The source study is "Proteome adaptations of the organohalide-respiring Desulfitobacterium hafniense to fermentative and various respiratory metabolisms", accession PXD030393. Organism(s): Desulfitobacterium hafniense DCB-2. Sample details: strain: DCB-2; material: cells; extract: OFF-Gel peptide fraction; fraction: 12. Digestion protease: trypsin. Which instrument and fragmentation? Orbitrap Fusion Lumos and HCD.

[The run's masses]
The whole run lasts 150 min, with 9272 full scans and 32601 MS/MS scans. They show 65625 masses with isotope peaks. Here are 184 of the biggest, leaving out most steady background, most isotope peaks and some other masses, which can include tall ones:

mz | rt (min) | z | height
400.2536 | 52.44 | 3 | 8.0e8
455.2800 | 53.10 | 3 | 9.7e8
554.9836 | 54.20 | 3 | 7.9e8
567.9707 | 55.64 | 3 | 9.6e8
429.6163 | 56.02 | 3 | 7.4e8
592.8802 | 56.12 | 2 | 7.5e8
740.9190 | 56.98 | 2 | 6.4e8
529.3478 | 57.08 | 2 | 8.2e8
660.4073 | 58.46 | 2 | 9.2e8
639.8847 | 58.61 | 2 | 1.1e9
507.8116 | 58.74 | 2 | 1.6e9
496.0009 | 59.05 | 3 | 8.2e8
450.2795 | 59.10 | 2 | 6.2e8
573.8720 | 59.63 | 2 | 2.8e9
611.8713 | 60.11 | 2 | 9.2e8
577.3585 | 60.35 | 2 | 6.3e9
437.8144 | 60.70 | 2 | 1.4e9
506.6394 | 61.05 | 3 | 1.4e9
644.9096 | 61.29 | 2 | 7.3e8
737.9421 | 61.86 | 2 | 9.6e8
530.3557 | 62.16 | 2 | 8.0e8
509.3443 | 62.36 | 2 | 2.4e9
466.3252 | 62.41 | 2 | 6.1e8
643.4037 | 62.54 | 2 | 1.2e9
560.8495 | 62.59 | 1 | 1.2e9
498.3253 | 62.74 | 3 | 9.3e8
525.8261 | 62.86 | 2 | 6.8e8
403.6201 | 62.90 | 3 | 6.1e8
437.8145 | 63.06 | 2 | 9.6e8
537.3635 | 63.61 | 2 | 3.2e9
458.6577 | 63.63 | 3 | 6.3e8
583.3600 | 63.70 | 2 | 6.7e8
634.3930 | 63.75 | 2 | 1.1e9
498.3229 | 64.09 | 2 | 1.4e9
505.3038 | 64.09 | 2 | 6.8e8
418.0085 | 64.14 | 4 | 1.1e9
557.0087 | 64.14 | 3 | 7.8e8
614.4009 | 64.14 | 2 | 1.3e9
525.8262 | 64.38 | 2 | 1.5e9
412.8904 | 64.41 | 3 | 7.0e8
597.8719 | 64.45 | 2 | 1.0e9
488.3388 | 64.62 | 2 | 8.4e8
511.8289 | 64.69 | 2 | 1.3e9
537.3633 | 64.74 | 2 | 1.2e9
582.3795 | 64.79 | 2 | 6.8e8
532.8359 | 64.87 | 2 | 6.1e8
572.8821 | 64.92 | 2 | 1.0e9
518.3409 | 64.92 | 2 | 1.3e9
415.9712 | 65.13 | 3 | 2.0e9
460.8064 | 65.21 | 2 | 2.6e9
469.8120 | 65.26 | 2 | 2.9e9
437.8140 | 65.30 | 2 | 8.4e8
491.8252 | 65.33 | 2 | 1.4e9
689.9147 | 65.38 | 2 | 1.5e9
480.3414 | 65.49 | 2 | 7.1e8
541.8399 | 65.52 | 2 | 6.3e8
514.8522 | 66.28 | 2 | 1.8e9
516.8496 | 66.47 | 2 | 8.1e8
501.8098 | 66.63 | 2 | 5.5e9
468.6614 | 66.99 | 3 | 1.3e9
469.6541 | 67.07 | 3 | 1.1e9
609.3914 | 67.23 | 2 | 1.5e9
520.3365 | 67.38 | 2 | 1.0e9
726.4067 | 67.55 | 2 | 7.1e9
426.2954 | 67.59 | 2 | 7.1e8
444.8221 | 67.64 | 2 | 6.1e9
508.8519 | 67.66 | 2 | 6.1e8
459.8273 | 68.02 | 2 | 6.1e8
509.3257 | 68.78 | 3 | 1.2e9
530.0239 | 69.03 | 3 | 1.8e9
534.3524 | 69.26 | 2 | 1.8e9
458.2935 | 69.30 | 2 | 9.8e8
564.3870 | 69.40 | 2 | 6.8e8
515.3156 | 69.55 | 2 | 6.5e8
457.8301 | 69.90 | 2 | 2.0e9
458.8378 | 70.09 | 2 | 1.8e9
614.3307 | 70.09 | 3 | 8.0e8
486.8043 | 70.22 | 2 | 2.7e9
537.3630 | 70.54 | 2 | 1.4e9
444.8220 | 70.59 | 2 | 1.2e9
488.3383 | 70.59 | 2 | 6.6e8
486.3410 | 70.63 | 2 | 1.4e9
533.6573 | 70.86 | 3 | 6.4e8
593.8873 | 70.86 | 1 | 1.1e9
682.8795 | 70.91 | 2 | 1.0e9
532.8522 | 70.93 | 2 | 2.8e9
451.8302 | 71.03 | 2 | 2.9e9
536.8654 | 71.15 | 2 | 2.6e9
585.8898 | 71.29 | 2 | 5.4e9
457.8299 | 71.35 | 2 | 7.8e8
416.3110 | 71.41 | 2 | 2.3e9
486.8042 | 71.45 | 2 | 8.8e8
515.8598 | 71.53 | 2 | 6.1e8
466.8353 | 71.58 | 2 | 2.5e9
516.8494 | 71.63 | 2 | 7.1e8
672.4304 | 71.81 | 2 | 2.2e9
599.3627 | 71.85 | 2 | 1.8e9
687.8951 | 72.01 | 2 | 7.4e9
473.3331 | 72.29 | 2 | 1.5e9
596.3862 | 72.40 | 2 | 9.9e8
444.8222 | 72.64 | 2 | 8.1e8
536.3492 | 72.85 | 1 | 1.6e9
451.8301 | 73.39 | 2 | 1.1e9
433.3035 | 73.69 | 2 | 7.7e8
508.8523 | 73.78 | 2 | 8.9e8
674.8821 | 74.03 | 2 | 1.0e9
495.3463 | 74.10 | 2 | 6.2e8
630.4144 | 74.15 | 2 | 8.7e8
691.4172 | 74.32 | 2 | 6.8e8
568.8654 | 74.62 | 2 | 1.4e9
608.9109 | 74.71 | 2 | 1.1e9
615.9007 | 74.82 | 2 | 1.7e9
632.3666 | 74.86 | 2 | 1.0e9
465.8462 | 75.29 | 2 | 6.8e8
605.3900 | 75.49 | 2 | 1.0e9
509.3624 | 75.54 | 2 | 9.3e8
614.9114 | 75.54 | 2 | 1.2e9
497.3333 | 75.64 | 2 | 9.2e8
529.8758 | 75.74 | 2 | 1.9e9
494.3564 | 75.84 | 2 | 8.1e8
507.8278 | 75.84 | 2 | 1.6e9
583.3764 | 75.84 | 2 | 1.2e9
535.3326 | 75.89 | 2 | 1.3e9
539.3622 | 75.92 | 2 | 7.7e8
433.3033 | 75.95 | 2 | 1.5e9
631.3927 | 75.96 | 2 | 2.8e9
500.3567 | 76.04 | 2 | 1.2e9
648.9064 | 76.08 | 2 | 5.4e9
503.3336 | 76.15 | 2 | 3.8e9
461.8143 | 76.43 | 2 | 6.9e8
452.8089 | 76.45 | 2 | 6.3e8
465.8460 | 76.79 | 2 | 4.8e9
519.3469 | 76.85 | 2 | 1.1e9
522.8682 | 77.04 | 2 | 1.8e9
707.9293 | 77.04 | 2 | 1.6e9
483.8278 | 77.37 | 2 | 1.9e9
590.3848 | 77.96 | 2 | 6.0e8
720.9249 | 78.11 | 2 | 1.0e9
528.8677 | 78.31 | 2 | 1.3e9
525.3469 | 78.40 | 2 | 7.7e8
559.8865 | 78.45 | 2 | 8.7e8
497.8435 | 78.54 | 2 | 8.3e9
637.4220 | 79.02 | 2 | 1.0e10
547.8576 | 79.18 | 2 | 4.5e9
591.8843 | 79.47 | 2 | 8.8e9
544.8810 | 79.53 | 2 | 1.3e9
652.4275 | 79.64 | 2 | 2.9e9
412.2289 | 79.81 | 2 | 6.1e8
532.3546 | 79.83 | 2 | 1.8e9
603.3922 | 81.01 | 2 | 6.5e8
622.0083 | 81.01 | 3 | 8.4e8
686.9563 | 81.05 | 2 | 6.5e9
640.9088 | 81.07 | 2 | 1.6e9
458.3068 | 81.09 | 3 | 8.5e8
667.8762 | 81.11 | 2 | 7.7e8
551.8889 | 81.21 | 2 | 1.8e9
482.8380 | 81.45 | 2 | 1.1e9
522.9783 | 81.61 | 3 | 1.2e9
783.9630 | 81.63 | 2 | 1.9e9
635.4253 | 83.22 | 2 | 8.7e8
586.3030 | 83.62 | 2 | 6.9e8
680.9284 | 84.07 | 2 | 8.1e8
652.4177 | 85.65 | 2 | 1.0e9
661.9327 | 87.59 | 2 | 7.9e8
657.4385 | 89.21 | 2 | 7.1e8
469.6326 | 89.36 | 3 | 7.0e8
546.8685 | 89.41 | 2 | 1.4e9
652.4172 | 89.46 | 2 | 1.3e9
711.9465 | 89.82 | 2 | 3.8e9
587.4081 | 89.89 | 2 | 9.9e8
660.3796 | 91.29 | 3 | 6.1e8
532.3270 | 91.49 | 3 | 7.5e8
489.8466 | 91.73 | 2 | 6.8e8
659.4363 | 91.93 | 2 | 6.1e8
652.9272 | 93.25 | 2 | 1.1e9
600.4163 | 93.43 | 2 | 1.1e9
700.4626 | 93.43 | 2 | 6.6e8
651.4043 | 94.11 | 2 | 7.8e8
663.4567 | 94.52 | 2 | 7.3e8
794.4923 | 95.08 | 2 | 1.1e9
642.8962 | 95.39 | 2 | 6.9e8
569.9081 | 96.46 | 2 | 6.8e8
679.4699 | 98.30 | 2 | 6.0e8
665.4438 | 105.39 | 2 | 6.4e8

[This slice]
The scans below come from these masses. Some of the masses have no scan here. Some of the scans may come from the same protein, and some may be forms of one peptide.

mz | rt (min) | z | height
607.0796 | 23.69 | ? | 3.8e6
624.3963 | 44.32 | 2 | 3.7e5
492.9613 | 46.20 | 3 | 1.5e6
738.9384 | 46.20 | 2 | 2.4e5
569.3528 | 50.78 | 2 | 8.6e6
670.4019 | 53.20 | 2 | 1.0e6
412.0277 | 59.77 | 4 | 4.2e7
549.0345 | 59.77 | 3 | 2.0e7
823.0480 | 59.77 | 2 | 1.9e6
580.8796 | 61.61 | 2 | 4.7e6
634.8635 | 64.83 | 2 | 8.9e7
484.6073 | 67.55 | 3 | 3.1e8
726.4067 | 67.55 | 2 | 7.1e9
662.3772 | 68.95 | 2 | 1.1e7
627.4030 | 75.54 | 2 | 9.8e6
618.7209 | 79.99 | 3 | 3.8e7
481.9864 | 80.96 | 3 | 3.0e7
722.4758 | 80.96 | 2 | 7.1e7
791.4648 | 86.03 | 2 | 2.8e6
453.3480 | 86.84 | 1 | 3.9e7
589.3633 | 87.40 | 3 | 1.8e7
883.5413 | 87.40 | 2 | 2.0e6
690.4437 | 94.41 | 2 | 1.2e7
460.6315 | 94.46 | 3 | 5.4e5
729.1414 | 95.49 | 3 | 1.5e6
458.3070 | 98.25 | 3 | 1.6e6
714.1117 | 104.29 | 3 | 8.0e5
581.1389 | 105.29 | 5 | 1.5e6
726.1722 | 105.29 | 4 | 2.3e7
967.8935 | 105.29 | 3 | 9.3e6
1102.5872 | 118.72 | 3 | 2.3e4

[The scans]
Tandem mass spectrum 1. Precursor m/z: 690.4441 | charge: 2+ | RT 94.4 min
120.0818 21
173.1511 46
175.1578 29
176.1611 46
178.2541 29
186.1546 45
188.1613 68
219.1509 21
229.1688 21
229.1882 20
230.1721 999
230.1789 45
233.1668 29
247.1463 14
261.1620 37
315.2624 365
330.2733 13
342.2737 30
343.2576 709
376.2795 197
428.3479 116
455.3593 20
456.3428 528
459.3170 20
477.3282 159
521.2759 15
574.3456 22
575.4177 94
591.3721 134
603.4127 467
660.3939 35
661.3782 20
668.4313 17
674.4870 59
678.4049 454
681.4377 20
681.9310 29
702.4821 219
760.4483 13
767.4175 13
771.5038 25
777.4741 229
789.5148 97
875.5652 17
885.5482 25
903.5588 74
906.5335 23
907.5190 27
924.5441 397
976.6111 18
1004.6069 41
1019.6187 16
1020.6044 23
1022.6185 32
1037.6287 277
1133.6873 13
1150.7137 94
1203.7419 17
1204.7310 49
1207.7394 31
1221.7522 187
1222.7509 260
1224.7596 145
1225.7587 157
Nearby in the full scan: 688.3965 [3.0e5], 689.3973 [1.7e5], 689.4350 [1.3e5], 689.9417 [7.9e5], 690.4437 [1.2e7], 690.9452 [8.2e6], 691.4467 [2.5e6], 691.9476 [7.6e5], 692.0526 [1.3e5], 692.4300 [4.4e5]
Assignments: immonium F (120.08); int. FV-CO (219.15); tag ion (230.17); int. IF-CO (233.17); int. FV (247.15); int. IF (261.16); a1 (315.26); b1 (343.26); y1 (376.28); a2 (428.35); b2 (456.34); y2-H2O (459.32); y2 (477.33); y3-NH3 (574.35); a3 (575.42); y3 (591.37); b3 (603.41); y4-H2O (660.39); y4-NH3 (661.38); a4 (674.49); y4 (678.40); prec-H2O++ (681.44); prec-NH3++ (681.93); b4 (702.48); y5-NH3 (760.45); b5-H2O (771.50); y5 (777.47); b5 (789.51); a6 (875.57); b6-H2O (885.55); b6 (903.56); y6-H2O (906.53); y6-NH3 (907.52); y6 (924.54); a7 (976.61); b7 (1004.61); y7-H2O (1019.62); y7-NH3 (1020.60); y7 (1037.63)
Putative peptide: [TMT6plex]-LIFVSNTK[TMT6plex] [99%]
From: Putative cell wall binding repeat 2-containing protein (Dhaf_4483, B8FWI6)

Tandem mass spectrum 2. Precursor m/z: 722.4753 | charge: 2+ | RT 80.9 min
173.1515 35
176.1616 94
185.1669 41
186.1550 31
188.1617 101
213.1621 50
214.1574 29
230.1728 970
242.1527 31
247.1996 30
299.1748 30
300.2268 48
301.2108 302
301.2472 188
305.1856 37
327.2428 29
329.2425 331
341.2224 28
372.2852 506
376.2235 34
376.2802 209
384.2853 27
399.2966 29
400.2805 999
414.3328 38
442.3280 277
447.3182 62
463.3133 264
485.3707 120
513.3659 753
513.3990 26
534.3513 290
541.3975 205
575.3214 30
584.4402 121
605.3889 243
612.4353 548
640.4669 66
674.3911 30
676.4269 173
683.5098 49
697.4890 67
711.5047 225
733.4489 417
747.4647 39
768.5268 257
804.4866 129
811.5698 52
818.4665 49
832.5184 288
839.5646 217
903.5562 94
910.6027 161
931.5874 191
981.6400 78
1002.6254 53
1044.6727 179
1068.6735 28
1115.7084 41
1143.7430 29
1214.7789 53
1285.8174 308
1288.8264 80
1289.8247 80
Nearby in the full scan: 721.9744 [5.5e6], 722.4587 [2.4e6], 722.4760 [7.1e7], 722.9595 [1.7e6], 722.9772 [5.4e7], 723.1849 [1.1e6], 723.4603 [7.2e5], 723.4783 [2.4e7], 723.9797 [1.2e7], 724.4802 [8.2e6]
Assignments: tag ion (230.17); int. VGAA (299.17); a1 (301.25); b1 (329.24); a2 (414.33); b2 (442.33); y2 (447.32); a3 (513.40); y3 (534.35); b3 (541.40); y4 (605.39); b4 (640.47); y5 (676.43); b5 (697.49); y6 (747.46); b6 (768.53); y7 (804.49); a7 (811.57); b7 (839.56); y8 (903.56); b8 (910.60); y9 (1002.63); y10 (1115.71)
Putative peptide: [TMT6plex]-VIVVGAAASK[TMT6plex]A [99%]
From: Putative cell wall binding repeat 2-containing protein (Dhaf_4483, B8FWI6)

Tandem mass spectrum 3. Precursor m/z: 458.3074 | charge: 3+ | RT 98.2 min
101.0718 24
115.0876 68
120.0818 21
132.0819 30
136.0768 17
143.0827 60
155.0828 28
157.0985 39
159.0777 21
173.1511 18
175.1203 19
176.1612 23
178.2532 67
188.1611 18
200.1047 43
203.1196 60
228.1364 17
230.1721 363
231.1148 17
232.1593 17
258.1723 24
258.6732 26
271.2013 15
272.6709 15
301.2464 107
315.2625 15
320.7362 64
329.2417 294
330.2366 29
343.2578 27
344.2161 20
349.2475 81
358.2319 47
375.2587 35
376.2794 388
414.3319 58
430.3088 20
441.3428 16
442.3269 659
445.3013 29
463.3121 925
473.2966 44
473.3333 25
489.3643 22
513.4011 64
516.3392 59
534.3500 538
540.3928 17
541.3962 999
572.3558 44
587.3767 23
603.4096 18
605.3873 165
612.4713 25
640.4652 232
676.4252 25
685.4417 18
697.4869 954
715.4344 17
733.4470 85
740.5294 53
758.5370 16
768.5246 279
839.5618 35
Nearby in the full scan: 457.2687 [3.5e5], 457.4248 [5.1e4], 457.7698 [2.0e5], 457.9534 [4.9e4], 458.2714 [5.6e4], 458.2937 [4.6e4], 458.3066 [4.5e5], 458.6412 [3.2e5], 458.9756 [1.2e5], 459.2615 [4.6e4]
Compared with scan 2, this peptide measures about 71.04 Da lighter. Shared peaks include scan 2's b1, b2, b3, b4, b5, b6 and b7. Shifted by that mass: scan 2's y2 to 376.28 (y1 here), y3 to 463.31 (y2 here), y4 to 534.35 (y3 here), y5 to 605.39 (y4 here), y6 to 676.43 (y5 here).
Assignments: int. AA-CO (115.09); int. AA (143.08); int. VG (157.10); int. AS (159.08); int. GAA (200.10); int. VGA (228.14); tag ion (230.17); y2++ (232.16); y3-H2O++ (258.67); a1 (301.25); b1 (329.24); y1 (376.28); a2 (414.33); b2 (442.33); y2-H2O (445.30); y2 (463.31); a3 (513.40); y3-H2O (516.34); y3 (534.35); b3 (541.40); y4-H2O (587.38); y4 (605.39); a4 (612.47); b4 (640.47); y5 (676.43); b5 (697.49); y6-H2O (715.43); y6 (733.45); a6 (740.53); b6 (768.52); b7 (839.56)
Putative peptide: [TMT6plex]-VIVVGAAASK[TMT6plex] [99%]
From: Putative cell wall binding repeat 2-containing protein (Dhaf_4483, B8FWI6)

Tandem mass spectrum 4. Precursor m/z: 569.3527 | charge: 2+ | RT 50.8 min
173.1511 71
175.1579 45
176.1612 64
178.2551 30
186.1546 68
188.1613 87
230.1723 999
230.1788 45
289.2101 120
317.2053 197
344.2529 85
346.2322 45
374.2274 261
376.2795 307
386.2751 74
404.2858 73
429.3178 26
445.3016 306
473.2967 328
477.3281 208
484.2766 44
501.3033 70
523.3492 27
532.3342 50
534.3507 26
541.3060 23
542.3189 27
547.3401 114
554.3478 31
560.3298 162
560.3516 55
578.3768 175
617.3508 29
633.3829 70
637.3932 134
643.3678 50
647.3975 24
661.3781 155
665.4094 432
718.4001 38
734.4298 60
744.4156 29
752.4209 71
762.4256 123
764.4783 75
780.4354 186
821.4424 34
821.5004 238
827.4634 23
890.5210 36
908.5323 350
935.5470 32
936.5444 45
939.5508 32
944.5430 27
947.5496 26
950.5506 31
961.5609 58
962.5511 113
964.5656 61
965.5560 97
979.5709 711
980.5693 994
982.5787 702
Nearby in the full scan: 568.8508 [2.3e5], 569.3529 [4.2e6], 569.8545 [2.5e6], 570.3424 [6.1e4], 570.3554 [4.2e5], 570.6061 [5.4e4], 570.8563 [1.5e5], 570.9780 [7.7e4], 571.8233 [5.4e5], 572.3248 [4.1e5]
Assignments: tag ion (230.17); a1 (289.21); b1 (317.21); a2 (346.23); b2 (374.23); y1 (376.28); a3 (445.30); b3 (473.30); y2 (477.33); a4 (532.33); b4-H2O (542.32); b4 (560.33); prec-H2O++ (560.35); y3 (578.38); a5 (633.38); b5-H2O (643.37); y4-H2O (647.40); b5 (661.38); y4 (665.41); a6 (734.43); b6-H2O (744.42); b6 (762.43); y5 (764.48); y6 (821.50)
Putative peptide: [TMT6plex]-SGVSTTK[TMT6plex] [99%]
From: Putative cell wall binding repeat 2-containing protein (Dhaf_4483, B8FWI6)

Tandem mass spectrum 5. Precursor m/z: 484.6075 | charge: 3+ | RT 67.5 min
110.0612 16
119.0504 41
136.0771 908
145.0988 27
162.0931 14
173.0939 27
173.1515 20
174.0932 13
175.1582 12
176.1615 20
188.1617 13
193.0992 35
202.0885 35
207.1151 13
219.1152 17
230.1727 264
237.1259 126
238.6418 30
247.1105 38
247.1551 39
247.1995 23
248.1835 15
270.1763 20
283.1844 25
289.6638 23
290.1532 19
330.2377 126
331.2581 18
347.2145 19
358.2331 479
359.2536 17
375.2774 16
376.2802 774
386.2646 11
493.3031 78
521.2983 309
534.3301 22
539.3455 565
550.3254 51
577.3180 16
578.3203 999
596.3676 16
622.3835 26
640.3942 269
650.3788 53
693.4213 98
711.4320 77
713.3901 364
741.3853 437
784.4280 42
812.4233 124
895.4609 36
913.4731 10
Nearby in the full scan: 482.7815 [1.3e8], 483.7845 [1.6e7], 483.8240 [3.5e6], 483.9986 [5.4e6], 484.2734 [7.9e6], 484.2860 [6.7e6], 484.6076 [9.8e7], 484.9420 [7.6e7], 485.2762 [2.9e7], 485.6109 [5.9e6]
Assignments: immonium Y (136.08); int. AT-CO (145.10); int. AT (173.09); tag ion (230.17); y2++ (270.18); a1 (330.24); y4-H2O++ (347.21); b1 (358.23); y1-NH3 (359.25); y1 (376.28); a2 (493.30); b2 (521.30); y2 (539.35); a3 (550.33); b3 (578.32); y3-H2O (622.38); y3 (640.39); y4-H2O (693.42); y4 (711.43); a4 (713.39); b4 (741.39); a5 (784.43); b5 (812.42); b6-H2O (895.46); b6 (913.47)
Putative peptide: [TMT6plex]-QYGYATYK[TMT6plex] [99%]
From: Putative cell wall binding repeat 2-containing protein (Dhaf_4483, B8FWI6)

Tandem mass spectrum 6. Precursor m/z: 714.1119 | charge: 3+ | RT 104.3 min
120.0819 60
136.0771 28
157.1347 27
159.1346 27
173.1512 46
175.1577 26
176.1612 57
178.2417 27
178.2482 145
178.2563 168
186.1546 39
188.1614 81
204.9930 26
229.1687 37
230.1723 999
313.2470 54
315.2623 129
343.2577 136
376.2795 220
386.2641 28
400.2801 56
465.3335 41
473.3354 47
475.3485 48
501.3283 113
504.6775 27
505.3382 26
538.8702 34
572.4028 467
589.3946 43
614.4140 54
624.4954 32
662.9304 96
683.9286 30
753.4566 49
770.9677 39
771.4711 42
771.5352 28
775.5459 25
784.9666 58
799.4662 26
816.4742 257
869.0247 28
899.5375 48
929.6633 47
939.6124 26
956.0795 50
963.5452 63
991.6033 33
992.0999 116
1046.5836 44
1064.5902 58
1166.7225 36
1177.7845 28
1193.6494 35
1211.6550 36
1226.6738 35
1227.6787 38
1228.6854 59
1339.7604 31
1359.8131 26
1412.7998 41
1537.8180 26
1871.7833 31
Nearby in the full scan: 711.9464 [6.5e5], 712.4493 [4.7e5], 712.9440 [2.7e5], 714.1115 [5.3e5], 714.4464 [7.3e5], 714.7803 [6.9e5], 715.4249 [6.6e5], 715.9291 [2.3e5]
Assignments: immonium F (120.08); tag ion (230.17); a1 (315.26); b1 (343.26); y1 (376.28); b2 (400.28); y4++ (465.33); a3 (473.34); y2 (475.35); b3 (501.33); int. FK[TMT6plex] (505.34); y5++ (538.87); y3 (572.40); y6++ (589.39); b4 (614.41); y7++ (662.93); int. FTFK[TMT6plex] (753.46); b10++ (784.97); b6 (816.47); y12++ (899.54); y4 (929.66); b7 (963.55); b8-H2O (1046.58); b8 (1064.59); y6 (1177.78); b9-H2O (1193.65); b9 (1211.66)
Putative peptide: [TMT6plex]-IGTLSDFTFK[TMT6plex]PVK[TMT6plex] [99%]
From: Putative cell wall binding repeat 2-containing protein (Dhaf_4483, B8FWI6)

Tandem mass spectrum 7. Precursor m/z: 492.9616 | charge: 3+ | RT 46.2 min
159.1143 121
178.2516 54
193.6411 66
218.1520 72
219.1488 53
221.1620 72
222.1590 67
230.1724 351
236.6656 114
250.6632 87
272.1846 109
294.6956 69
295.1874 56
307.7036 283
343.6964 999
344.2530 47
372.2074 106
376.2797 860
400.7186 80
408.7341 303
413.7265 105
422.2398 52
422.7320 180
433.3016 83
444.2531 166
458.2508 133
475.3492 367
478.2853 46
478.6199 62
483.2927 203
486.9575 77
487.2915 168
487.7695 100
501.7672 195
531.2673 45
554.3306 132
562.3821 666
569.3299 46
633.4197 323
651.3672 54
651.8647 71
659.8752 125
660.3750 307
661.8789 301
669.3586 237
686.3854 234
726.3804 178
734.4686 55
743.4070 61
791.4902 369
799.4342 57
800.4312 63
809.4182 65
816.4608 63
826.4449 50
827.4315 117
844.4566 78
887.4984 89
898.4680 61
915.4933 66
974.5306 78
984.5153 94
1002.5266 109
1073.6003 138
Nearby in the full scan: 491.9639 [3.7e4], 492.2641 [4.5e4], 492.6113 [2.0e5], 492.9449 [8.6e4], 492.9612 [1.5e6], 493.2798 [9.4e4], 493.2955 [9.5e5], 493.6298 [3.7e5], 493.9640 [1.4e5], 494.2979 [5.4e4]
Assignments: b1++ (193.64); tag ion (230.17); b2++ (250.66); b4++ (343.70); b5++ (372.21); y1 (376.28); b6-H2O++ (413.73); b6++ (422.73); b7++ (458.25); y2 (475.35); b2-NH3 (483.29); prec-H2O+++ (486.96); b8++ (501.77); b3-NH3 (554.33); y3 (562.38); y4 (633.42); b4-NH3 (669.36); b4 (686.39); b5-NH3 (726.38); y5 (734.47); b5 (743.41); y6 (791.49); a6 (816.46); b6-H2O (826.44); b6-NH3 (827.43); b6 (844.46); a7 (887.50); b7-NH3 (898.47); b7 (915.49); a8 (974.53); b8-H2O (984.52); b8 (1002.53)
Putative peptide: [TMT6plex]-RNADGTASVK[TMT6plex] [99%]
From: Putative cell wall binding repeat 2-containing protein (Dhaf_4483, B8FWI6)

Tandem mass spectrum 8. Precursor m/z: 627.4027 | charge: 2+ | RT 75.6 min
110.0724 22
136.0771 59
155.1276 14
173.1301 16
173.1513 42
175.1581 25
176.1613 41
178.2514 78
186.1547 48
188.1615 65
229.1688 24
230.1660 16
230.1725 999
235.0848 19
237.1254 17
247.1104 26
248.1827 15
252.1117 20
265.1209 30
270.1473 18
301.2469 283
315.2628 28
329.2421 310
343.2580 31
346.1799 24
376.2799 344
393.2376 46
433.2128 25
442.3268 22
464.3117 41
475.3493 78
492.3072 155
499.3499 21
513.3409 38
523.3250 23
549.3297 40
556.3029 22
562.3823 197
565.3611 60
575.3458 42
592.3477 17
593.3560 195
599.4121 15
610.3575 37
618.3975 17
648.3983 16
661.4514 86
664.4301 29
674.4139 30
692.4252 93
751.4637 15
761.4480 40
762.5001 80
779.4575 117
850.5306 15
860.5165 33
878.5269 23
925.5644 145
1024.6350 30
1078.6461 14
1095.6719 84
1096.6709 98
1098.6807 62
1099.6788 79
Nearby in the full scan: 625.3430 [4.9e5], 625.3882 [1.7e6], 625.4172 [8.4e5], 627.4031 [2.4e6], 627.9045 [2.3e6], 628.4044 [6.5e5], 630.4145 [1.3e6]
Assignments: immonium Y (136.08); tag ion (230.17); int. YT-CO (237.13); int. YT-H2O (247.11); int. YT (265.12); a1 (301.25); b1 (329.24); y1 (376.28); a2 (464.31); y2 (475.35); b2 (492.31); y3 (562.38); a3 (565.36); b3-H2O (575.35); b3 (593.36); prec-H2O++ (618.40); y4 (661.45); a4 (664.43); b4-H2O (674.41); b4 (692.43); a5 (751.46); b5-H2O (761.45); y5 (762.50); b5 (779.46); a6 (850.53); b6-H2O (860.52); b6 (878.53); y6 (925.56)
Putative peptide: [TMT6plex]-VYTVSVK[TMT6plex] [99%]
From: Putative cell wall binding repeat 2-containing protein (Dhaf_4483, B8FWI6)

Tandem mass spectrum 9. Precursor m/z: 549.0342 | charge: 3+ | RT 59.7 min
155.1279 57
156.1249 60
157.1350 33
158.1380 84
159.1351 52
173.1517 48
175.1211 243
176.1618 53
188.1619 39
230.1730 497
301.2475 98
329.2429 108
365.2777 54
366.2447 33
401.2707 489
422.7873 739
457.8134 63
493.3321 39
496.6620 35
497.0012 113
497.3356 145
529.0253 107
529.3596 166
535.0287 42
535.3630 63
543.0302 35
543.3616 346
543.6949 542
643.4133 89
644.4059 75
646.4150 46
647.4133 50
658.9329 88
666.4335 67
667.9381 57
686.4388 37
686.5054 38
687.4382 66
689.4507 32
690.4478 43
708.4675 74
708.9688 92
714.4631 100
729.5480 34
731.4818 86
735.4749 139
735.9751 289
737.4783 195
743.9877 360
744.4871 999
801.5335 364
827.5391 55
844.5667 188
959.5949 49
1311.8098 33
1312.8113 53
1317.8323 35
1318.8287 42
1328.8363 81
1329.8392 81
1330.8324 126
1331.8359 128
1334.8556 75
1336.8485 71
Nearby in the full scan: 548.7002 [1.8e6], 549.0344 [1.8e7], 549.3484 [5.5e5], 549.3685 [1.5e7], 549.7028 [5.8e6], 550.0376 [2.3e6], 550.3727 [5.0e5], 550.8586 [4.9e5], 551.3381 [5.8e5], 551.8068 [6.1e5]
Assignments: y1 (175.12); tag ion (230.17); a1 (301.25); b1 (329.24); y5++ (366.24); b3++ (401.27); y6++ (422.79); b4++ (457.81); b5++ (493.33); prec-H2O+++ (543.03); prec-NH3+++ (543.36); prec-NH3+++ iso1 (543.69); y4-NH3 (643.41); y8++ (658.93); b2 (686.51); y5 (731.48); b3 (801.53); y6-NH3 (827.54); y6 (844.57); y7 (959.59)
Putative peptide: [TMT6plex]-VK[TMT6plex]DIAGAK[TMT6plex]R [99%]
From: Putative cell wall binding repeat 2-containing protein (Dhaf_4483, B8FWI6)

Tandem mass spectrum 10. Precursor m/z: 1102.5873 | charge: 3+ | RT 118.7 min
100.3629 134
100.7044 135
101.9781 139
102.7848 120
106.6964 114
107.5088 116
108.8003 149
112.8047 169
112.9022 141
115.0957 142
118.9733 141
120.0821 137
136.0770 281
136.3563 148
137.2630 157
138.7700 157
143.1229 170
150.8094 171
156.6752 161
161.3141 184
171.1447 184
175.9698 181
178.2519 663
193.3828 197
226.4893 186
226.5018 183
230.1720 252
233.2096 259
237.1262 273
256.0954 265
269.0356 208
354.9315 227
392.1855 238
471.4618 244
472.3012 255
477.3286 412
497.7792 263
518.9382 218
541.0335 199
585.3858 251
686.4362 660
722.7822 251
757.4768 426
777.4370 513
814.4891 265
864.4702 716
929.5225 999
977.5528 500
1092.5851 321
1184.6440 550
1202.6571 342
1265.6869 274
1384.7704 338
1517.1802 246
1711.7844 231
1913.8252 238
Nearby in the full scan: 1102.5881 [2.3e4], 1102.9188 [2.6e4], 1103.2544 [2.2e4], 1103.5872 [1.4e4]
Assignments: immonium F (120.08); immonium Y (136.08); tag ion (230.17); int. YLD (392.19); b2 (472.30); y2 (477.33); b3 (585.39); b4 (686.44); b5 (757.48); y5 (777.44); b6 (814.49); y6 (864.47); b7 (929.52); y7 (977.55); y8 (1092.59); b10-H2O (1184.64); b10 (1202.66); b12-H2O (1384.77)
Putative peptide: [TMT6plex]-LELTAGDTATVTYLDFTATDISGNETK[TMT6plex] [90%]
From: Putative cell wall binding repeat 2-containing protein (Dhaf_4483, B8FWI6)

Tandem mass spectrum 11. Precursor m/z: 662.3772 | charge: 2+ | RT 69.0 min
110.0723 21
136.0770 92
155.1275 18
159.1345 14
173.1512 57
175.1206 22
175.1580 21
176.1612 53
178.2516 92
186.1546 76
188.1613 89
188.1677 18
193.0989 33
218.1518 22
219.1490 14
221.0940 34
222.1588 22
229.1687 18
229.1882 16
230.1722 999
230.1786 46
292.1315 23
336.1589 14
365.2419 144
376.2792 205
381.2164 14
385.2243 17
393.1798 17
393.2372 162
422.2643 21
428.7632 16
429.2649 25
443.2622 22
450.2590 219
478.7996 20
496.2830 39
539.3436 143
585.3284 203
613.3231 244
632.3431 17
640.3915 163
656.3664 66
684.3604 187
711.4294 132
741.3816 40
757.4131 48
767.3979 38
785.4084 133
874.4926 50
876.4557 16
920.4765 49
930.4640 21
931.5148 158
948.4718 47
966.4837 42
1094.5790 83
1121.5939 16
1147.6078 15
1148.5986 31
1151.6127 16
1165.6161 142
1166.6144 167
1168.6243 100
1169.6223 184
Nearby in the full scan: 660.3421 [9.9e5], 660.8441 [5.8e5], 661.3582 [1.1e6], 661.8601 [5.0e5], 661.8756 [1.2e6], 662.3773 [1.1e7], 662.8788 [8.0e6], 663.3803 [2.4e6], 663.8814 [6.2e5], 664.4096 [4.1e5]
Relative to scan 5, the neutral mass is about 128.06 Da lighter. Recurring here: scan 5's y1, y2, y3 and y4. Shifted by that mass: that scan's b2 to 393.24 (b1 here), b3 to 450.26 (b2 here), b4 to 613.32 (b3 here), b5 to 684.36 (b4 here), b6 to 785.41 (b5 here).
Assignments: immonium Y (136.08); int. GY-CO (193.10); int. GY (221.09); tag ion (230.17); int. GYA (292.13); int. YAT (336.16); a1 (365.24); y1 (376.28); int. GYAT (393.18); b1 (393.24); a2 (422.26); b2 (450.26); y2 (539.34); a3 (585.33); b3 (613.32); y3 (640.39); a4 (656.37); b4 (684.36); y4 (711.43); a5 (757.41); b5-H2O (767.40); b5 (785.41); y5 (874.49); a6 (920.48); b6-H2O (930.46); y6 (931.51); b6 (948.47)
Putative peptide: [TMT6plex]-YGYATYK[TMT6plex] [99%]
From: Putative cell wall binding repeat 2-containing protein (Dhaf_4483, B8FWI6)

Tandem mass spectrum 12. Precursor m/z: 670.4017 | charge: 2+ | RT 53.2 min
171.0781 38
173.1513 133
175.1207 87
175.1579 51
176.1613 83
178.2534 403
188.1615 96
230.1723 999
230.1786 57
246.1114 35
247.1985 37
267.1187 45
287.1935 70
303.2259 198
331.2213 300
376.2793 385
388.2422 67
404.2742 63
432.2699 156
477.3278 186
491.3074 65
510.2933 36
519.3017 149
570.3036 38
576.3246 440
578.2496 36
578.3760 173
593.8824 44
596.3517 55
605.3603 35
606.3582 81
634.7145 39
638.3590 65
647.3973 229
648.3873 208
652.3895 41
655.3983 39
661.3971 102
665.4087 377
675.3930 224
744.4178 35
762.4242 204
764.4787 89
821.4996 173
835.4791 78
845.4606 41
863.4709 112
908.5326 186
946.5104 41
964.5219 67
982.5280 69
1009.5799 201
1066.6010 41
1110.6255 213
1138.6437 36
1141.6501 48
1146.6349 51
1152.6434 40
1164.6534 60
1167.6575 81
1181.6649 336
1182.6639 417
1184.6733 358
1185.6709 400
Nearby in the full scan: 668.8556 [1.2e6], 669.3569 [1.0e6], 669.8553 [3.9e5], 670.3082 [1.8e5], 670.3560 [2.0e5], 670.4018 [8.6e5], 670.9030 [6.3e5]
Compared with scan 4, the neutral mass is about 202.10 Da heavier. Shared peaks include that scan's y1, y2, y3, y4, y5 and y6. Moved by the same mass: that scan's b1 to 519.30 (b3 here), b2 to 576.32 (b4 here), b3 to 675.39 (b5 here), b4 to 762.42 (b6 here), b5 to 863.47 (b7 here).
Assignments: tag ion (230.17); int. TSG (246.11); a1 (303.23); b1 (331.22); y1 (376.28); a2 (404.27); b2 (432.27); y2 (477.33); a3 (491.31); b3 (519.30); b4 (576.32); y3 (578.38); y4-H2O (647.40); y4-NH3 (648.39); prec-H2O++ (661.40); y4 (665.41); b5 (675.39); b6-H2O (744.42); b6 (762.42); y5 (764.48); y6 (821.50); a7 (835.48); b7-H2O (845.46); b7 (863.47); y7 (908.53); b8-H2O (946.51); b8 (964.52); y8 (1009.58)
Putative peptide: [TMT6plex]-TTSGVSTTK[TMT6plex] [99%]
From: Putative cell wall binding repeat 2-containing protein (Dhaf_4483, B8FWI6)

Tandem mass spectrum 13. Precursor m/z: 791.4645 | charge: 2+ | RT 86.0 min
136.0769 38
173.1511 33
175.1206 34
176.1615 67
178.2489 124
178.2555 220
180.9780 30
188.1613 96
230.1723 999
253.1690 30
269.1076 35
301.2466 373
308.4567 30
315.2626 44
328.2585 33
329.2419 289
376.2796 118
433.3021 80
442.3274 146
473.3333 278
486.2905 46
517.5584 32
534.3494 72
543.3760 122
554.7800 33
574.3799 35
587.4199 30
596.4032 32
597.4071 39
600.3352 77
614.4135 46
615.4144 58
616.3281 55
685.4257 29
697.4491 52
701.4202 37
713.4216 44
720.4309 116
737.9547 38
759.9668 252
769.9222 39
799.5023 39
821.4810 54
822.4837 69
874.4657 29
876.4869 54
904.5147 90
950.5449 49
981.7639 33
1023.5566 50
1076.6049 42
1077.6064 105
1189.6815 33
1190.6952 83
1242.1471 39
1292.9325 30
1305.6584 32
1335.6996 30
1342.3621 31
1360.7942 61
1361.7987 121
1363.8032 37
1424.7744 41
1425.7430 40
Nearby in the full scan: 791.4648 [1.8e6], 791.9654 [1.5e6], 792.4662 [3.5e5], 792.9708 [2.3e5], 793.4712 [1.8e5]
Assignments: tag ion (230.17); a1 (301.25); b1 (329.24); y1 (376.28); y2 (433.30); b2 (442.33); y3 (534.35); b3 (543.38); b4-H2O (596.40); b4 (614.41); b5-CH4SO (697.45); y4 (720.43); y5 (821.48); y6-CH4SO (904.51); y8-CH4SO (1076.60)
Putative peptide: [TMT6plex]-VITAM[Oxidation]TWTGK[TMT6plex] [99%]
From: Putative cell wall binding repeat 2-containing protein (Dhaf_4483, B8FWI6)

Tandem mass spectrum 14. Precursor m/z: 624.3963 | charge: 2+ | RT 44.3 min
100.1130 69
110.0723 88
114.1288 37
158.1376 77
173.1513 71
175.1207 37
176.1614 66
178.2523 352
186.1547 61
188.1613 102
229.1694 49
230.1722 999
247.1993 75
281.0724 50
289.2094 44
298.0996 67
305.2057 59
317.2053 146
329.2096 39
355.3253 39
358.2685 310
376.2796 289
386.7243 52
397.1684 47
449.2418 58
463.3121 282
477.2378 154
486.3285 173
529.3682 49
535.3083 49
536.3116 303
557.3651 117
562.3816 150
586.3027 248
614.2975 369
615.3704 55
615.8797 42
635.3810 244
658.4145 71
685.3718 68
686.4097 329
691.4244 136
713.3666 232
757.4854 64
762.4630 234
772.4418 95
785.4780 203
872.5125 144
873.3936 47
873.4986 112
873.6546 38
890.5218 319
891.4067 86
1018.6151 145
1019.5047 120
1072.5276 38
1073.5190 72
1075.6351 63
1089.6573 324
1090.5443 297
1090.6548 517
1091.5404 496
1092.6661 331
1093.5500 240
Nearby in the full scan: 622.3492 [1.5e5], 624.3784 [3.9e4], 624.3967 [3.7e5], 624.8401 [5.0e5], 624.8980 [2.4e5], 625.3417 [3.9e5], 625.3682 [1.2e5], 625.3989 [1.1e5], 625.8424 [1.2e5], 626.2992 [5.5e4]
Assignments: tag ion (230.17); y1-H2O (358.27); y1 (376.28); y2 (463.31); b2 (486.33); a3 (529.37); b3 (557.37); y3 (562.38); prec-NH3++ (615.88); a4 (658.41); b4 (686.41); y4 (691.42); a5 (757.49); y5 (762.46); b5 (785.48); b6 (872.51); y6-NH3 (873.50); y6 (890.52)
Putative peptide: K[TMT6plex]QAEVSK[TMT6plex] [55%]; or [TMT6plex]-KQAEVSK[TMT6plex] [35%]
Same sequence; the site is what is uncertain.
From: Putative cell wall binding repeat 2-containing protein (Dhaf_4483, B8FWI6)

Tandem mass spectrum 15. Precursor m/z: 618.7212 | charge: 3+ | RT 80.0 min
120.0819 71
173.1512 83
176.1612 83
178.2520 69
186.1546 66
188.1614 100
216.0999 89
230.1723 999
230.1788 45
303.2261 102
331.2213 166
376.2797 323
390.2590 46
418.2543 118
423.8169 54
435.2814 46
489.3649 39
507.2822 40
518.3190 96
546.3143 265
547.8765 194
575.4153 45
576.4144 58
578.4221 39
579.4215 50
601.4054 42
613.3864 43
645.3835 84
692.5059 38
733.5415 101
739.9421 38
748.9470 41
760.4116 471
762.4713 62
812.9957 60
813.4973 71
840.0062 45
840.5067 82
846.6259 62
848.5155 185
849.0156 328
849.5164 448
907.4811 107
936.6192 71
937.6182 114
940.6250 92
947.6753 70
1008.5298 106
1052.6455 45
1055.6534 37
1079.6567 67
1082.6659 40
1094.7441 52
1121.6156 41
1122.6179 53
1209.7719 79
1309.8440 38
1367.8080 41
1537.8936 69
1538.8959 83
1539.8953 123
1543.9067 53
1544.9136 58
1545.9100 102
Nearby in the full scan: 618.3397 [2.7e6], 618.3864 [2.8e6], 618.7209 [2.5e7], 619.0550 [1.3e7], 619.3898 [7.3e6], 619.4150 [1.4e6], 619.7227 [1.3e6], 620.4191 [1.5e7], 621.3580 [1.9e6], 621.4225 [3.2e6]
Assignments: immonium F (120.08); tag ion (230.17); a1 (303.23); b1 (331.22); y1 (376.28); a2 (390.26); b2 (418.25); y3++ (423.82); a3 (518.32); b3 (546.31); y5++ (547.88); b4 (645.38); y2 (733.54); b9++ (739.94); b5 (760.41); y9++ (762.47); y3 (846.63); b6 (907.48); y4 (947.68); b7 (1008.53); y5 (1094.74); b8 (1121.62); b8 iso1 (1122.62); y6 (1209.77)
Putative peptide: [TMT6plex]-TSQVDFTLK[TMT6plex]K[TMT6plex] [99%]
From: Putative cell wall binding repeat 2-containing protein (Dhaf_4483, B8FWI6)

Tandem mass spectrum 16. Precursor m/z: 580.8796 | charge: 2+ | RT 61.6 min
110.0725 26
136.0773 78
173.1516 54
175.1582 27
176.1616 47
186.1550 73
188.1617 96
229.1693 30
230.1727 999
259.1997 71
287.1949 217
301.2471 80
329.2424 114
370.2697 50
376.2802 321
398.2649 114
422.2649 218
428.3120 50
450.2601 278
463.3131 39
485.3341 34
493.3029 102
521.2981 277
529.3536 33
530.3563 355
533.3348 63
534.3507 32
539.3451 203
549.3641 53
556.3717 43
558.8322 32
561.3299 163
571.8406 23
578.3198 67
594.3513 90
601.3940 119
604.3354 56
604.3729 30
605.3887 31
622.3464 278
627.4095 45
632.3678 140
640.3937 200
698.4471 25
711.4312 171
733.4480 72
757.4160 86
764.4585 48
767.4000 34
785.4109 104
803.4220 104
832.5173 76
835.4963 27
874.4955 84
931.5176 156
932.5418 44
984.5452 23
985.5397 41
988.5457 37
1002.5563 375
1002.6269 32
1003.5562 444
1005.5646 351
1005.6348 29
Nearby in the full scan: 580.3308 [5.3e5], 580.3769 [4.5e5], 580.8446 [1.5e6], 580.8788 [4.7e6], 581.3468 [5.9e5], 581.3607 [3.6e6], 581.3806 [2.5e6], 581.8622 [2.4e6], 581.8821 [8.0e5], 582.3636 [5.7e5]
Compared with scan 3, the neutral mass is about 212.16 Da lighter. Shared peaks include that scan's b1, y1, y2, y3, y4 and y6. Shifted by that mass: scan 3's b4 to 428.31 (b2 here), b5 to 485.33 (b3 here), b6 to 556.37 (b4 here), b7 to 627.41 (b5 here).
Assignments: tag ion (230.17); a1 (301.25); b1 (329.24); y1 (376.28); b2 (428.31); y2 (463.31); b3 (485.33); y3 (534.35); b4 (556.37); y4 (605.39); b5 (627.41); b6 (698.45); y6 (733.45); y7 (832.52)
Putative peptide: [TMT6plex]-VVGAAASK[TMT6plex] [90%]
From: Putative cell wall binding repeat 2-containing protein (Dhaf_4483, B8FWI6)

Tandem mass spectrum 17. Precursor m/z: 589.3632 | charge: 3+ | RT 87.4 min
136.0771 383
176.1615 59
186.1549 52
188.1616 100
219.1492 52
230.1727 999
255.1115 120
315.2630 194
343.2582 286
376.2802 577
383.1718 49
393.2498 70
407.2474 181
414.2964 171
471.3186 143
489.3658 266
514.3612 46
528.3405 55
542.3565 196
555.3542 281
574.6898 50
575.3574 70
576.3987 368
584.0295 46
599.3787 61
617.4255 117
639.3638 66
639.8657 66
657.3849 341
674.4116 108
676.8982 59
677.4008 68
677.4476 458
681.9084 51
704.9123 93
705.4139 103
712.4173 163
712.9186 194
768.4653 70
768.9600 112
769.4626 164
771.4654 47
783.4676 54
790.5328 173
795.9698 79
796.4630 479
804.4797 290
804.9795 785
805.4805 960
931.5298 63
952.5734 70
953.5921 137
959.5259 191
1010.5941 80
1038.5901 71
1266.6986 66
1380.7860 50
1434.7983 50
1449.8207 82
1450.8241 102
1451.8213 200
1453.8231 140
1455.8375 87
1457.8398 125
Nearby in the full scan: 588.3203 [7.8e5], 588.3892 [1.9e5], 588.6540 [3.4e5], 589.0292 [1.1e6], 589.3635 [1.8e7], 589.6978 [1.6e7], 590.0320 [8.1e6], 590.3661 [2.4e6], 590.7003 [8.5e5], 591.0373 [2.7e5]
Assignments: immonium Y (136.08); tag ion (230.17); a1 (315.26); b1 (343.26); y1 (376.28); b6++ (407.25); b2 (414.30); b3 (471.32); y2 (489.37); a4 (514.36); b4 (542.36); y7++ (555.35); y3 (576.40); b10++ (639.36); b10++ iso1 (639.87); b5 (657.38); y10++ (676.90); y10++ iso1 (677.40); y4 (677.45); y11++ (712.42); y11++ iso1 (712.92); y5 (790.53); b6-NH3 (796.46); y6 (953.59); b7-NH3 (959.53)
Putative peptide: [TMT6plex]-LAGADRYLTSIK[TMT6plex] [99%]
From: Putative cell wall binding repeat 2-containing protein (Dhaf_4483, B8FWI6)

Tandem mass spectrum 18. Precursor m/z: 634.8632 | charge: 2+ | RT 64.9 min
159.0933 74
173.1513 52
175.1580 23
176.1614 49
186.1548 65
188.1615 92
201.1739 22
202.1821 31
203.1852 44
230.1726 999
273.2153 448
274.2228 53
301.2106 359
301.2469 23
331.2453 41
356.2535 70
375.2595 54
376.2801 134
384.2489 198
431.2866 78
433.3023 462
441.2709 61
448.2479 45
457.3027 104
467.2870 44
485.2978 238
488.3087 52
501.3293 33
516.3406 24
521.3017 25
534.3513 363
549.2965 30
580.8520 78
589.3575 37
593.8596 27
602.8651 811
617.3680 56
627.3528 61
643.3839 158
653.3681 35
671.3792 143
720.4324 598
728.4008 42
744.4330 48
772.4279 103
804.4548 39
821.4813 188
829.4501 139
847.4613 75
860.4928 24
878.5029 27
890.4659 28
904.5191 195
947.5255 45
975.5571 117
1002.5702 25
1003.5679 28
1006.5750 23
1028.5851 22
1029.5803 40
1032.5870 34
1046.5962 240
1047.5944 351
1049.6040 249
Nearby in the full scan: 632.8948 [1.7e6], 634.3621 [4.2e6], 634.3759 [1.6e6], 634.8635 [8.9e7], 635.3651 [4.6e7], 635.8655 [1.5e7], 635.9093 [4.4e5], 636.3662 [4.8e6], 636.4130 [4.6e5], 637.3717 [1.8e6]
Against scan 13, the neutral mass is about 313.20 Da lighter. Shared peaks include that scan's y1, y2, y3, y4 and y5. Moved by the same mass: scan 13's b4 to 301.21 (b1 here).
Assignments: immonium W (159.09); tag ion (230.17); a1 (273.22); b1 (301.21); y1 (376.28); b2-CH4SO (384.25); y2 (433.30); b2 (448.25); b3-CH4SO (485.30); y3-H2O (516.34); a3 (521.30); y3 (534.35); b3 (549.30); prec-CH4SO++ (602.87); b4-CH4SO (671.38); y4 (720.43); b5-CH4SO (772.43); y5-NH3 (804.45); y5 (821.48); b6-CH4SO (829.45); y6-CH4SO (904.52)
Putative peptide: [TMT6plex]-AM[Oxidation]TWTGK[TMT6plex] [99%]
From: Putative cell wall binding repeat 2-containing protein (Dhaf_4483, B8FWI6)

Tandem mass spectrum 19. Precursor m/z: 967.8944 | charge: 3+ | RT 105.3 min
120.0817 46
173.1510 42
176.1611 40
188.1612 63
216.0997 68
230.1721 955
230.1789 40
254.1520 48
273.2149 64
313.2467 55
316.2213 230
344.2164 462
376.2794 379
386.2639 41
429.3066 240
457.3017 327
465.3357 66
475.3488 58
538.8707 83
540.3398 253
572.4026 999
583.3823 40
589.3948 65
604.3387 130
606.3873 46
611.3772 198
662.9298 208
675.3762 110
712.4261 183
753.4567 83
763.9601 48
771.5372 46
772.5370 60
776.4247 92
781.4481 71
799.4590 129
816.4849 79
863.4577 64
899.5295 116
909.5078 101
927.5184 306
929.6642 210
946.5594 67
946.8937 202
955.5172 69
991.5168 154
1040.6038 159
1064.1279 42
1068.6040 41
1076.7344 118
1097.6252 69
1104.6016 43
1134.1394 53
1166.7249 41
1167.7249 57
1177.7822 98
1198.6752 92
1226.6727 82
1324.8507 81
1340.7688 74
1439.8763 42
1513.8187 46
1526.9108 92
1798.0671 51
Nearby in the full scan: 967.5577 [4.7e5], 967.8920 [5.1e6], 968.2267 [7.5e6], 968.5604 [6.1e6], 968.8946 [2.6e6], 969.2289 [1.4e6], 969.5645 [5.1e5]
Relative to scan 6, the neutral mass is about 761.35 Da heavier. Shared peaks include that scan's y3, y4, y4++, y5++, y6, y6++, y7++ and y12++. Moved by the same mass: scan 6's b1 to 1104.60 (b8 here).
Assignments: immonium F (120.08); int. SQ (216.10); tag ion (230.17); a1 (316.22); b1 (344.22); y1 (376.28); a2 (429.31); b2 (457.30); y4++ (465.34); y2 (475.35); y5++ (538.87); b3-CH4SO (540.34); y3 (572.40); y6++ (589.39); b3 (604.34); int. TFK[TMT6plex] (606.39); b4-CH4SO (611.38); y7++ (662.93); b4 (675.38); b5-CH4SO (712.43); int. FTFK[TMT6plex] (753.46); y9++ (763.96); b5 (776.42); b6-CH4SO (799.46); b6 (863.46); y12++ (899.53); b7-CH4SO (927.52); y4 (929.66); prec-CH4SO+++ (946.56); prec-CH4SO+++ iso1 (946.89); b7 (991.52); b8-CH4SO (1040.60); y5 (1076.73); b9-CH4SO (1097.63); b8 (1104.60); y6 (1177.78); b10-CH4SO (1198.68); y7 (1324.85); y8 (1439.88); b13-CH4SO (1513.82); y9 (1526.91); y12 (1798.07)
Putative peptide: [TMT6plex]-NLM[Oxidation]ATSQIGTLSDFTFK[TMT6plex]PVK[TMT6plex] [99%]
From: Putative cell wall binding repeat 2-containing protein (Dhaf_4483, B8FWI6)

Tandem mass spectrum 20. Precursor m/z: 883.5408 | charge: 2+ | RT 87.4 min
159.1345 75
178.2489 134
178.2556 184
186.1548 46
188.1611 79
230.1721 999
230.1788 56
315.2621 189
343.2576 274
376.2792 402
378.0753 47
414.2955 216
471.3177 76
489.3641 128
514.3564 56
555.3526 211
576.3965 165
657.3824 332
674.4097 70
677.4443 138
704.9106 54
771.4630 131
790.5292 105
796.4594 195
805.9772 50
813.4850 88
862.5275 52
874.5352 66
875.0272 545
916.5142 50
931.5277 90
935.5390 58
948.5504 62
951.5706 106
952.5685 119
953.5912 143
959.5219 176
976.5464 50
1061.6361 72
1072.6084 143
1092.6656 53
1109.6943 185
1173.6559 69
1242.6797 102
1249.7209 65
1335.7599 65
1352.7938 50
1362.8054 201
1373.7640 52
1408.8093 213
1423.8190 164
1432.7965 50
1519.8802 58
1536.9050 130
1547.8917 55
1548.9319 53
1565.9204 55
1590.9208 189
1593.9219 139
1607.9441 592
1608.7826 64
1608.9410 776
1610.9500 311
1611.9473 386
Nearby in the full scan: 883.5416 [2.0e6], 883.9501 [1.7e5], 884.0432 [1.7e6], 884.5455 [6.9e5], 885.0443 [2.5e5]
Same neutral mass as scan 17, at another charge and at about the same time. Recurring here: scan 17's b5, y1, y2, y3, y4, y5, y6 and y7++.
Assignments: tag ion (230.17); a1 (315.26); b1 (343.26); y1 (376.28); b2 (414.30); b3 (471.32); y2 (489.36); y7++ (555.35); y3 (576.40); b5 (657.38); y4 (677.44); y5 (790.53); b6-NH3 (796.46); b6 (813.49); prec-H2O++ (874.54); prec-NH3++ (875.03); a7 (948.55); y6 (953.59); b7-NH3 (959.52); b7 (976.55); b8-NH3 (1072.61); y7-NH3 (1092.67); y7 (1109.69); b9-NH3 (1173.66); y10-NH3 (1335.76); y10 (1352.79); b11-NH3 (1373.76); y11 (1423.82)
Putative peptide: [TMT6plex]-LAGADRYLTSIK[TMT6plex] [99%]
From: Putative cell wall binding repeat 2-containing protein (Dhaf_4483, B8FWI6)

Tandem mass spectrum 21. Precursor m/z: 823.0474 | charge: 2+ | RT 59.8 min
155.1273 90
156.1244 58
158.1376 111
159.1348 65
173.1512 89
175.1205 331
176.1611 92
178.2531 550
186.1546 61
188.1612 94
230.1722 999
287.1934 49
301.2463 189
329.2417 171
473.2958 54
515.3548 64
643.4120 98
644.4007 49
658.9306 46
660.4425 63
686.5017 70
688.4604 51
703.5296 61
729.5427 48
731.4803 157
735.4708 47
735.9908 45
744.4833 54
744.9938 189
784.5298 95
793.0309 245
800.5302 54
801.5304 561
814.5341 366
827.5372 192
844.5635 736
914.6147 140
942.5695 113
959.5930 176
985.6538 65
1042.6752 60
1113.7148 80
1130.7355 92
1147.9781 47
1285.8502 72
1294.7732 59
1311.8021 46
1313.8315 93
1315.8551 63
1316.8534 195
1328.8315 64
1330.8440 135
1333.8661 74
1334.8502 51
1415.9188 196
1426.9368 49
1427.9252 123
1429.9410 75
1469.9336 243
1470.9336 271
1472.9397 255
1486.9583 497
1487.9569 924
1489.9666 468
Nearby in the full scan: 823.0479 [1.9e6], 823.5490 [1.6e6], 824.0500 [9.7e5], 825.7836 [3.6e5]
Same neutral mass as scan 9, at another charge and at about the same time. Shared peaks include scan 9's b1, b2, b3, y1, y5, y6, y7 and y8++.
Assignments: y1 (175.12); tag ion (230.17); a1 (301.25); b1 (329.24); y2-NH3 (515.35); y4-NH3 (643.41); y8++ (658.93); y4 (660.44); b2 (686.50); y5 (731.48); b8++ (735.99); b3 (801.53); prec-NH3++ (814.53); y6-NH3 (827.54); y6 (844.56); b4 (914.61); y7-NH3 (942.57); y7 (959.59); b5 (985.65); b6 (1042.68); b7 (1113.71); y8 (1316.85)
Putative peptide: [TMT6plex]-VK[TMT6plex]DIAGAK[TMT6plex]R [99%]
From: Putative cell wall binding repeat 2-containing protein (Dhaf_4483, B8FWI6)

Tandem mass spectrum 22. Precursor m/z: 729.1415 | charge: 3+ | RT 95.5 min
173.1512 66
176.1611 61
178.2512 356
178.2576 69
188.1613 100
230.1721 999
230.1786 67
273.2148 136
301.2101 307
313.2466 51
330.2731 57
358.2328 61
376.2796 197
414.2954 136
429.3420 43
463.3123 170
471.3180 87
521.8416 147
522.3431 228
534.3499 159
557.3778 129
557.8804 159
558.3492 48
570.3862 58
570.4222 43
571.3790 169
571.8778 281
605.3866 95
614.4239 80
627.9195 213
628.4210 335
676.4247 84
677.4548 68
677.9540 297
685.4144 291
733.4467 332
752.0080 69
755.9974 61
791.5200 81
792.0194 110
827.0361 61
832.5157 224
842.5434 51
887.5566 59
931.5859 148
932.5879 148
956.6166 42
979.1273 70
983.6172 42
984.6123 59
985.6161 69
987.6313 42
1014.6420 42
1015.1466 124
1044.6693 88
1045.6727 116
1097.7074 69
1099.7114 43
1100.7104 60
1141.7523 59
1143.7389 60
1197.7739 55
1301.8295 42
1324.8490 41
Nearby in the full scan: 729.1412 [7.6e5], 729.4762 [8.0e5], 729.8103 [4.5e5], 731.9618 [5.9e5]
Against scan 3, the neutral mass is about 812.50 Da heavier. Recurring here: that scan's y1, y2, y3, y4, y5 and y6. Shifted by that mass: scan 3's b1 to 1141.75 (b7 here).
Assignments: tag ion (230.17); a1 (273.21); b1 (301.21); y1 (376.28); b2 (414.30); y2 (463.31); b3 (471.32); b6++ (521.84); y3 (534.35); b4 (570.39); int. K[TMT6plex]VI (570.42); b7++ (571.38); y4 (605.39); b8++ (627.92); y5 (676.42); b9++ (677.45); b5 (685.41); y6 (733.45); y7 (832.52); y8 (931.59); y8 iso1 (932.59); y9 (1044.67); b7 (1141.75); y10 (1143.74)
Putative peptide: [TMT6plex]-ALGVDK[TMT6plex]VIVVGAAASK[TMT6plex] [99%]
From: Putative cell wall binding repeat 2-containing protein (Dhaf_4483, B8FWI6)

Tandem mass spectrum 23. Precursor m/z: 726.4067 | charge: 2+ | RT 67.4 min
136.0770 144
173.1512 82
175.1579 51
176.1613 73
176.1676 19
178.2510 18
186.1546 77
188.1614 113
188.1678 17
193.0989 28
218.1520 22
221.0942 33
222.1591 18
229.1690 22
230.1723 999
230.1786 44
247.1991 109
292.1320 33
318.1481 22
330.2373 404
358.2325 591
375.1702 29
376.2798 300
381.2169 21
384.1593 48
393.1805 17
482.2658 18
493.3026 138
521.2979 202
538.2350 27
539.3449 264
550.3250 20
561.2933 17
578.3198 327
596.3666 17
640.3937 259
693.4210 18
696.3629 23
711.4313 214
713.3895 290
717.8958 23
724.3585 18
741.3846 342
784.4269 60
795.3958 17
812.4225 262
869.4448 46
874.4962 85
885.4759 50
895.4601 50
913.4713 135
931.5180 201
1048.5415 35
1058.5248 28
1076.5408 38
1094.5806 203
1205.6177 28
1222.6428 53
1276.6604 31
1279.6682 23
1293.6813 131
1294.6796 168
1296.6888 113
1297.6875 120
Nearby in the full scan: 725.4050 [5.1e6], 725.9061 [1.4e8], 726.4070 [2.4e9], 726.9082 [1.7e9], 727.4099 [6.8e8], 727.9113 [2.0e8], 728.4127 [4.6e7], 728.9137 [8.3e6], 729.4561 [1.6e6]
The same neutral mass as scan 5, in a different charge state and at about the same time. The peaks in common include scan 5's b3, b4, b5, b6, y1, y2, y3 and y4.
Assignments: immonium Y (136.08); int. YG-CO (193.10); int. YG (221.09); tag ion (230.17); int. GYA (292.13); a1 (330.24); b1 (358.23); y1 (376.28); int. YGY (384.16); int. GYAT (393.18); a2 (493.30); b2 (521.30); y2 (539.34); a3 (550.33); b3-NH3 (561.29); b3 (578.32); y3 (640.39); y4-H2O (693.42); y4 (711.43); a4 (713.39); prec-NH3++ (717.90); b4-NH3 (724.36); b4 (741.38); a5 (784.43); b5-NH3 (795.40); b5 (812.42); y5 (874.50); a6 (885.48); b6-H2O (895.46); b6 (913.47); y6 (931.52); a7 (1048.54); b7-H2O (1058.52); b7 (1076.54); y7 (1094.58)
Putative peptide: [TMT6plex]-QYGYATYK[TMT6plex] [99%]
From: Putative cell wall binding repeat 2-containing protein (Dhaf_4483, B8FWI6)

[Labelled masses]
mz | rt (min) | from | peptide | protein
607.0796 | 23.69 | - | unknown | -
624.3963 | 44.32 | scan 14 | K[TMT6plex]QAEVSK[TMT6plex] (site uncertain) | Putative cell wall binding repeat 2-containing protein (B8FWI6)
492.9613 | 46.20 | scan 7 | [TMT6plex]-RNADGTASVK[TMT6plex] | Putative cell wall binding repeat 2-containing protein (B8FWI6)
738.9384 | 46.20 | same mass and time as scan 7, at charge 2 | [TMT6plex]-RNADGTASVK[TMT6plex] | Putative cell wall binding repeat 2-containing protein (B8FWI6)
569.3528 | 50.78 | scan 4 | [TMT6plex]-SGVSTTK[TMT6plex] | Putative cell wall binding repeat 2-containing protein (B8FWI6)
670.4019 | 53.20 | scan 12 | [TMT6plex]-TTSGVSTTK[TMT6plex] | Putative cell wall binding repeat 2-containing protein (B8FWI6)
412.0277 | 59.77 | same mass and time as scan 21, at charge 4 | [TMT6plex]-VK[TMT6plex]DIAGAK[TMT6plex]R | Putative cell wall binding repeat 2-containing protein (B8FWI6)
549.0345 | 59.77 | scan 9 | [TMT6plex]-VK[TMT6plex]DIAGAK[TMT6plex]R | Putative cell wall binding repeat 2-containing protein (B8FWI6)
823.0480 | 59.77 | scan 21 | [TMT6plex]-VK[TMT6plex]DIAGAK[TMT6plex]R | Putative cell wall binding repeat 2-containing protein (B8FWI6)
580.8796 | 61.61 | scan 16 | [TMT6plex]-VVGAAASK[TMT6plex] | Putative cell wall binding repeat 2-containing protein (B8FWI6)
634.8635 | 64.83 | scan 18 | [TMT6plex]-AM[Oxidation]TWTGK[TMT6plex] | Putative cell wall binding repeat 2-containing protein (B8FWI6)
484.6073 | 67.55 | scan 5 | [TMT6plex]-QYGYATYK[TMT6plex] | Putative cell wall binding repeat 2-containing protein (B8FWI6)
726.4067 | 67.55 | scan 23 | [TMT6plex]-QYGYATYK[TMT6plex] | Putative cell wall binding repeat 2-containing protein (B8FWI6)
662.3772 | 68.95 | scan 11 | [TMT6plex]-YGYATYK[TMT6plex] | Putative cell wall binding repeat 2-containing protein (B8FWI6)
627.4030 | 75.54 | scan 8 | [TMT6plex]-VYTVSVK[TMT6plex] | Putative cell wall binding repeat 2-containing protein (B8FWI6)
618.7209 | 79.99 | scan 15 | [TMT6plex]-TSQVDFTLK[TMT6plex]K[TMT6plex] | Putative cell wall binding repeat 2-containing protein (B8FWI6)
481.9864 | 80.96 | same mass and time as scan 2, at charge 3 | [TMT6plex]-VIVVGAAASK[TMT6plex]A | Putative cell wall binding repeat 2-containing protein (B8FWI6)
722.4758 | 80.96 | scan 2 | [TMT6plex]-VIVVGAAASK[TMT6plex]A | Putative cell wall binding repeat 2-containing protein (B8FWI6)
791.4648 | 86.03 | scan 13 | [TMT6plex]-VITAM[Oxidation]TWTGK[TMT6plex] | Putative cell wall binding repeat 2-containing protein (B8FWI6)
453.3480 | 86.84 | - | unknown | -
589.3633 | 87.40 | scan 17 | [TMT6plex]-LAGADRYLTSIK[TMT6plex] | Putative cell wall binding repeat 2-containing protein (B8FWI6)
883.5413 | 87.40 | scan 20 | [TMT6plex]-LAGADRYLTSIK[TMT6plex] | Putative cell wall binding repeat 2-containing protein (B8FWI6)
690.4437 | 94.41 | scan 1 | [TMT6plex]-LIFVSNTK[TMT6plex] | Putative cell wall binding repeat 2-containing protein (B8FWI6)
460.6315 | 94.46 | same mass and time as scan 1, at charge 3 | [TMT6plex]-LIFVSNTK[TMT6plex] | Putative cell wall binding repeat 2-containing protein (B8FWI6)
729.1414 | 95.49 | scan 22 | [TMT6plex]-ALGVDK[TMT6plex]VIVVGAAASK[TMT6plex] | Putative cell wall binding repeat 2-containing protein (B8FWI6)
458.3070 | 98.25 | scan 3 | [TMT6plex]-VIVVGAAASK[TMT6plex] | Putative cell wall binding repeat 2-containing protein (B8FWI6)
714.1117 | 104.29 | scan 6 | [TMT6plex]-IGTLSDFTFK[TMT6plex]PVK[TMT6plex] | Putative cell wall binding repeat 2-containing protein (B8FWI6)
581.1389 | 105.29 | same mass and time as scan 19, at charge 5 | [TMT6plex]-NLM[Oxidation]ATSQIGTLSDFTFK[TMT6plex]PVK[TMT6plex] | Putative cell wall binding repeat 2-containing protein (B8FWI6)
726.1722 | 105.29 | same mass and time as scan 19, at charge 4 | [TMT6plex]-NLM[Oxidation]ATSQIGTLSDFTFK[TMT6plex]PVK[TMT6plex] | Putative cell wall binding repeat 2-containing protein (B8FWI6)
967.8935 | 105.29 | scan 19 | [TMT6plex]-NLM[Oxidation]ATSQIGTLSDFTFK[TMT6plex]PVK[TMT6plex] | Putative cell wall binding repeat 2-containing protein (B8FWI6)
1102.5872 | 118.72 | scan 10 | [TMT6plex]-LELTAGDTATVTYLDFTATDISGNETK[TMT6plex] | Putative cell wall binding repeat 2-containing protein (B8FWI6)

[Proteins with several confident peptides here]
- Scans 1, 2, 3, 4, 5, 6, 7, 8, 9, 10, 11, 12, 13, 14, 15, 16, 17, 18, 19, 20, 21, 22 and 23: 20 peptides of Putative cell wall binding repeat 2-containing protein (Dhaf_4483, B8FWI6). These scans cover residues 34-45, 102-118, 205-213, 373-379, 420-427, 485-540, 549-556, 603-628 and 679-688 of its 1135 residues.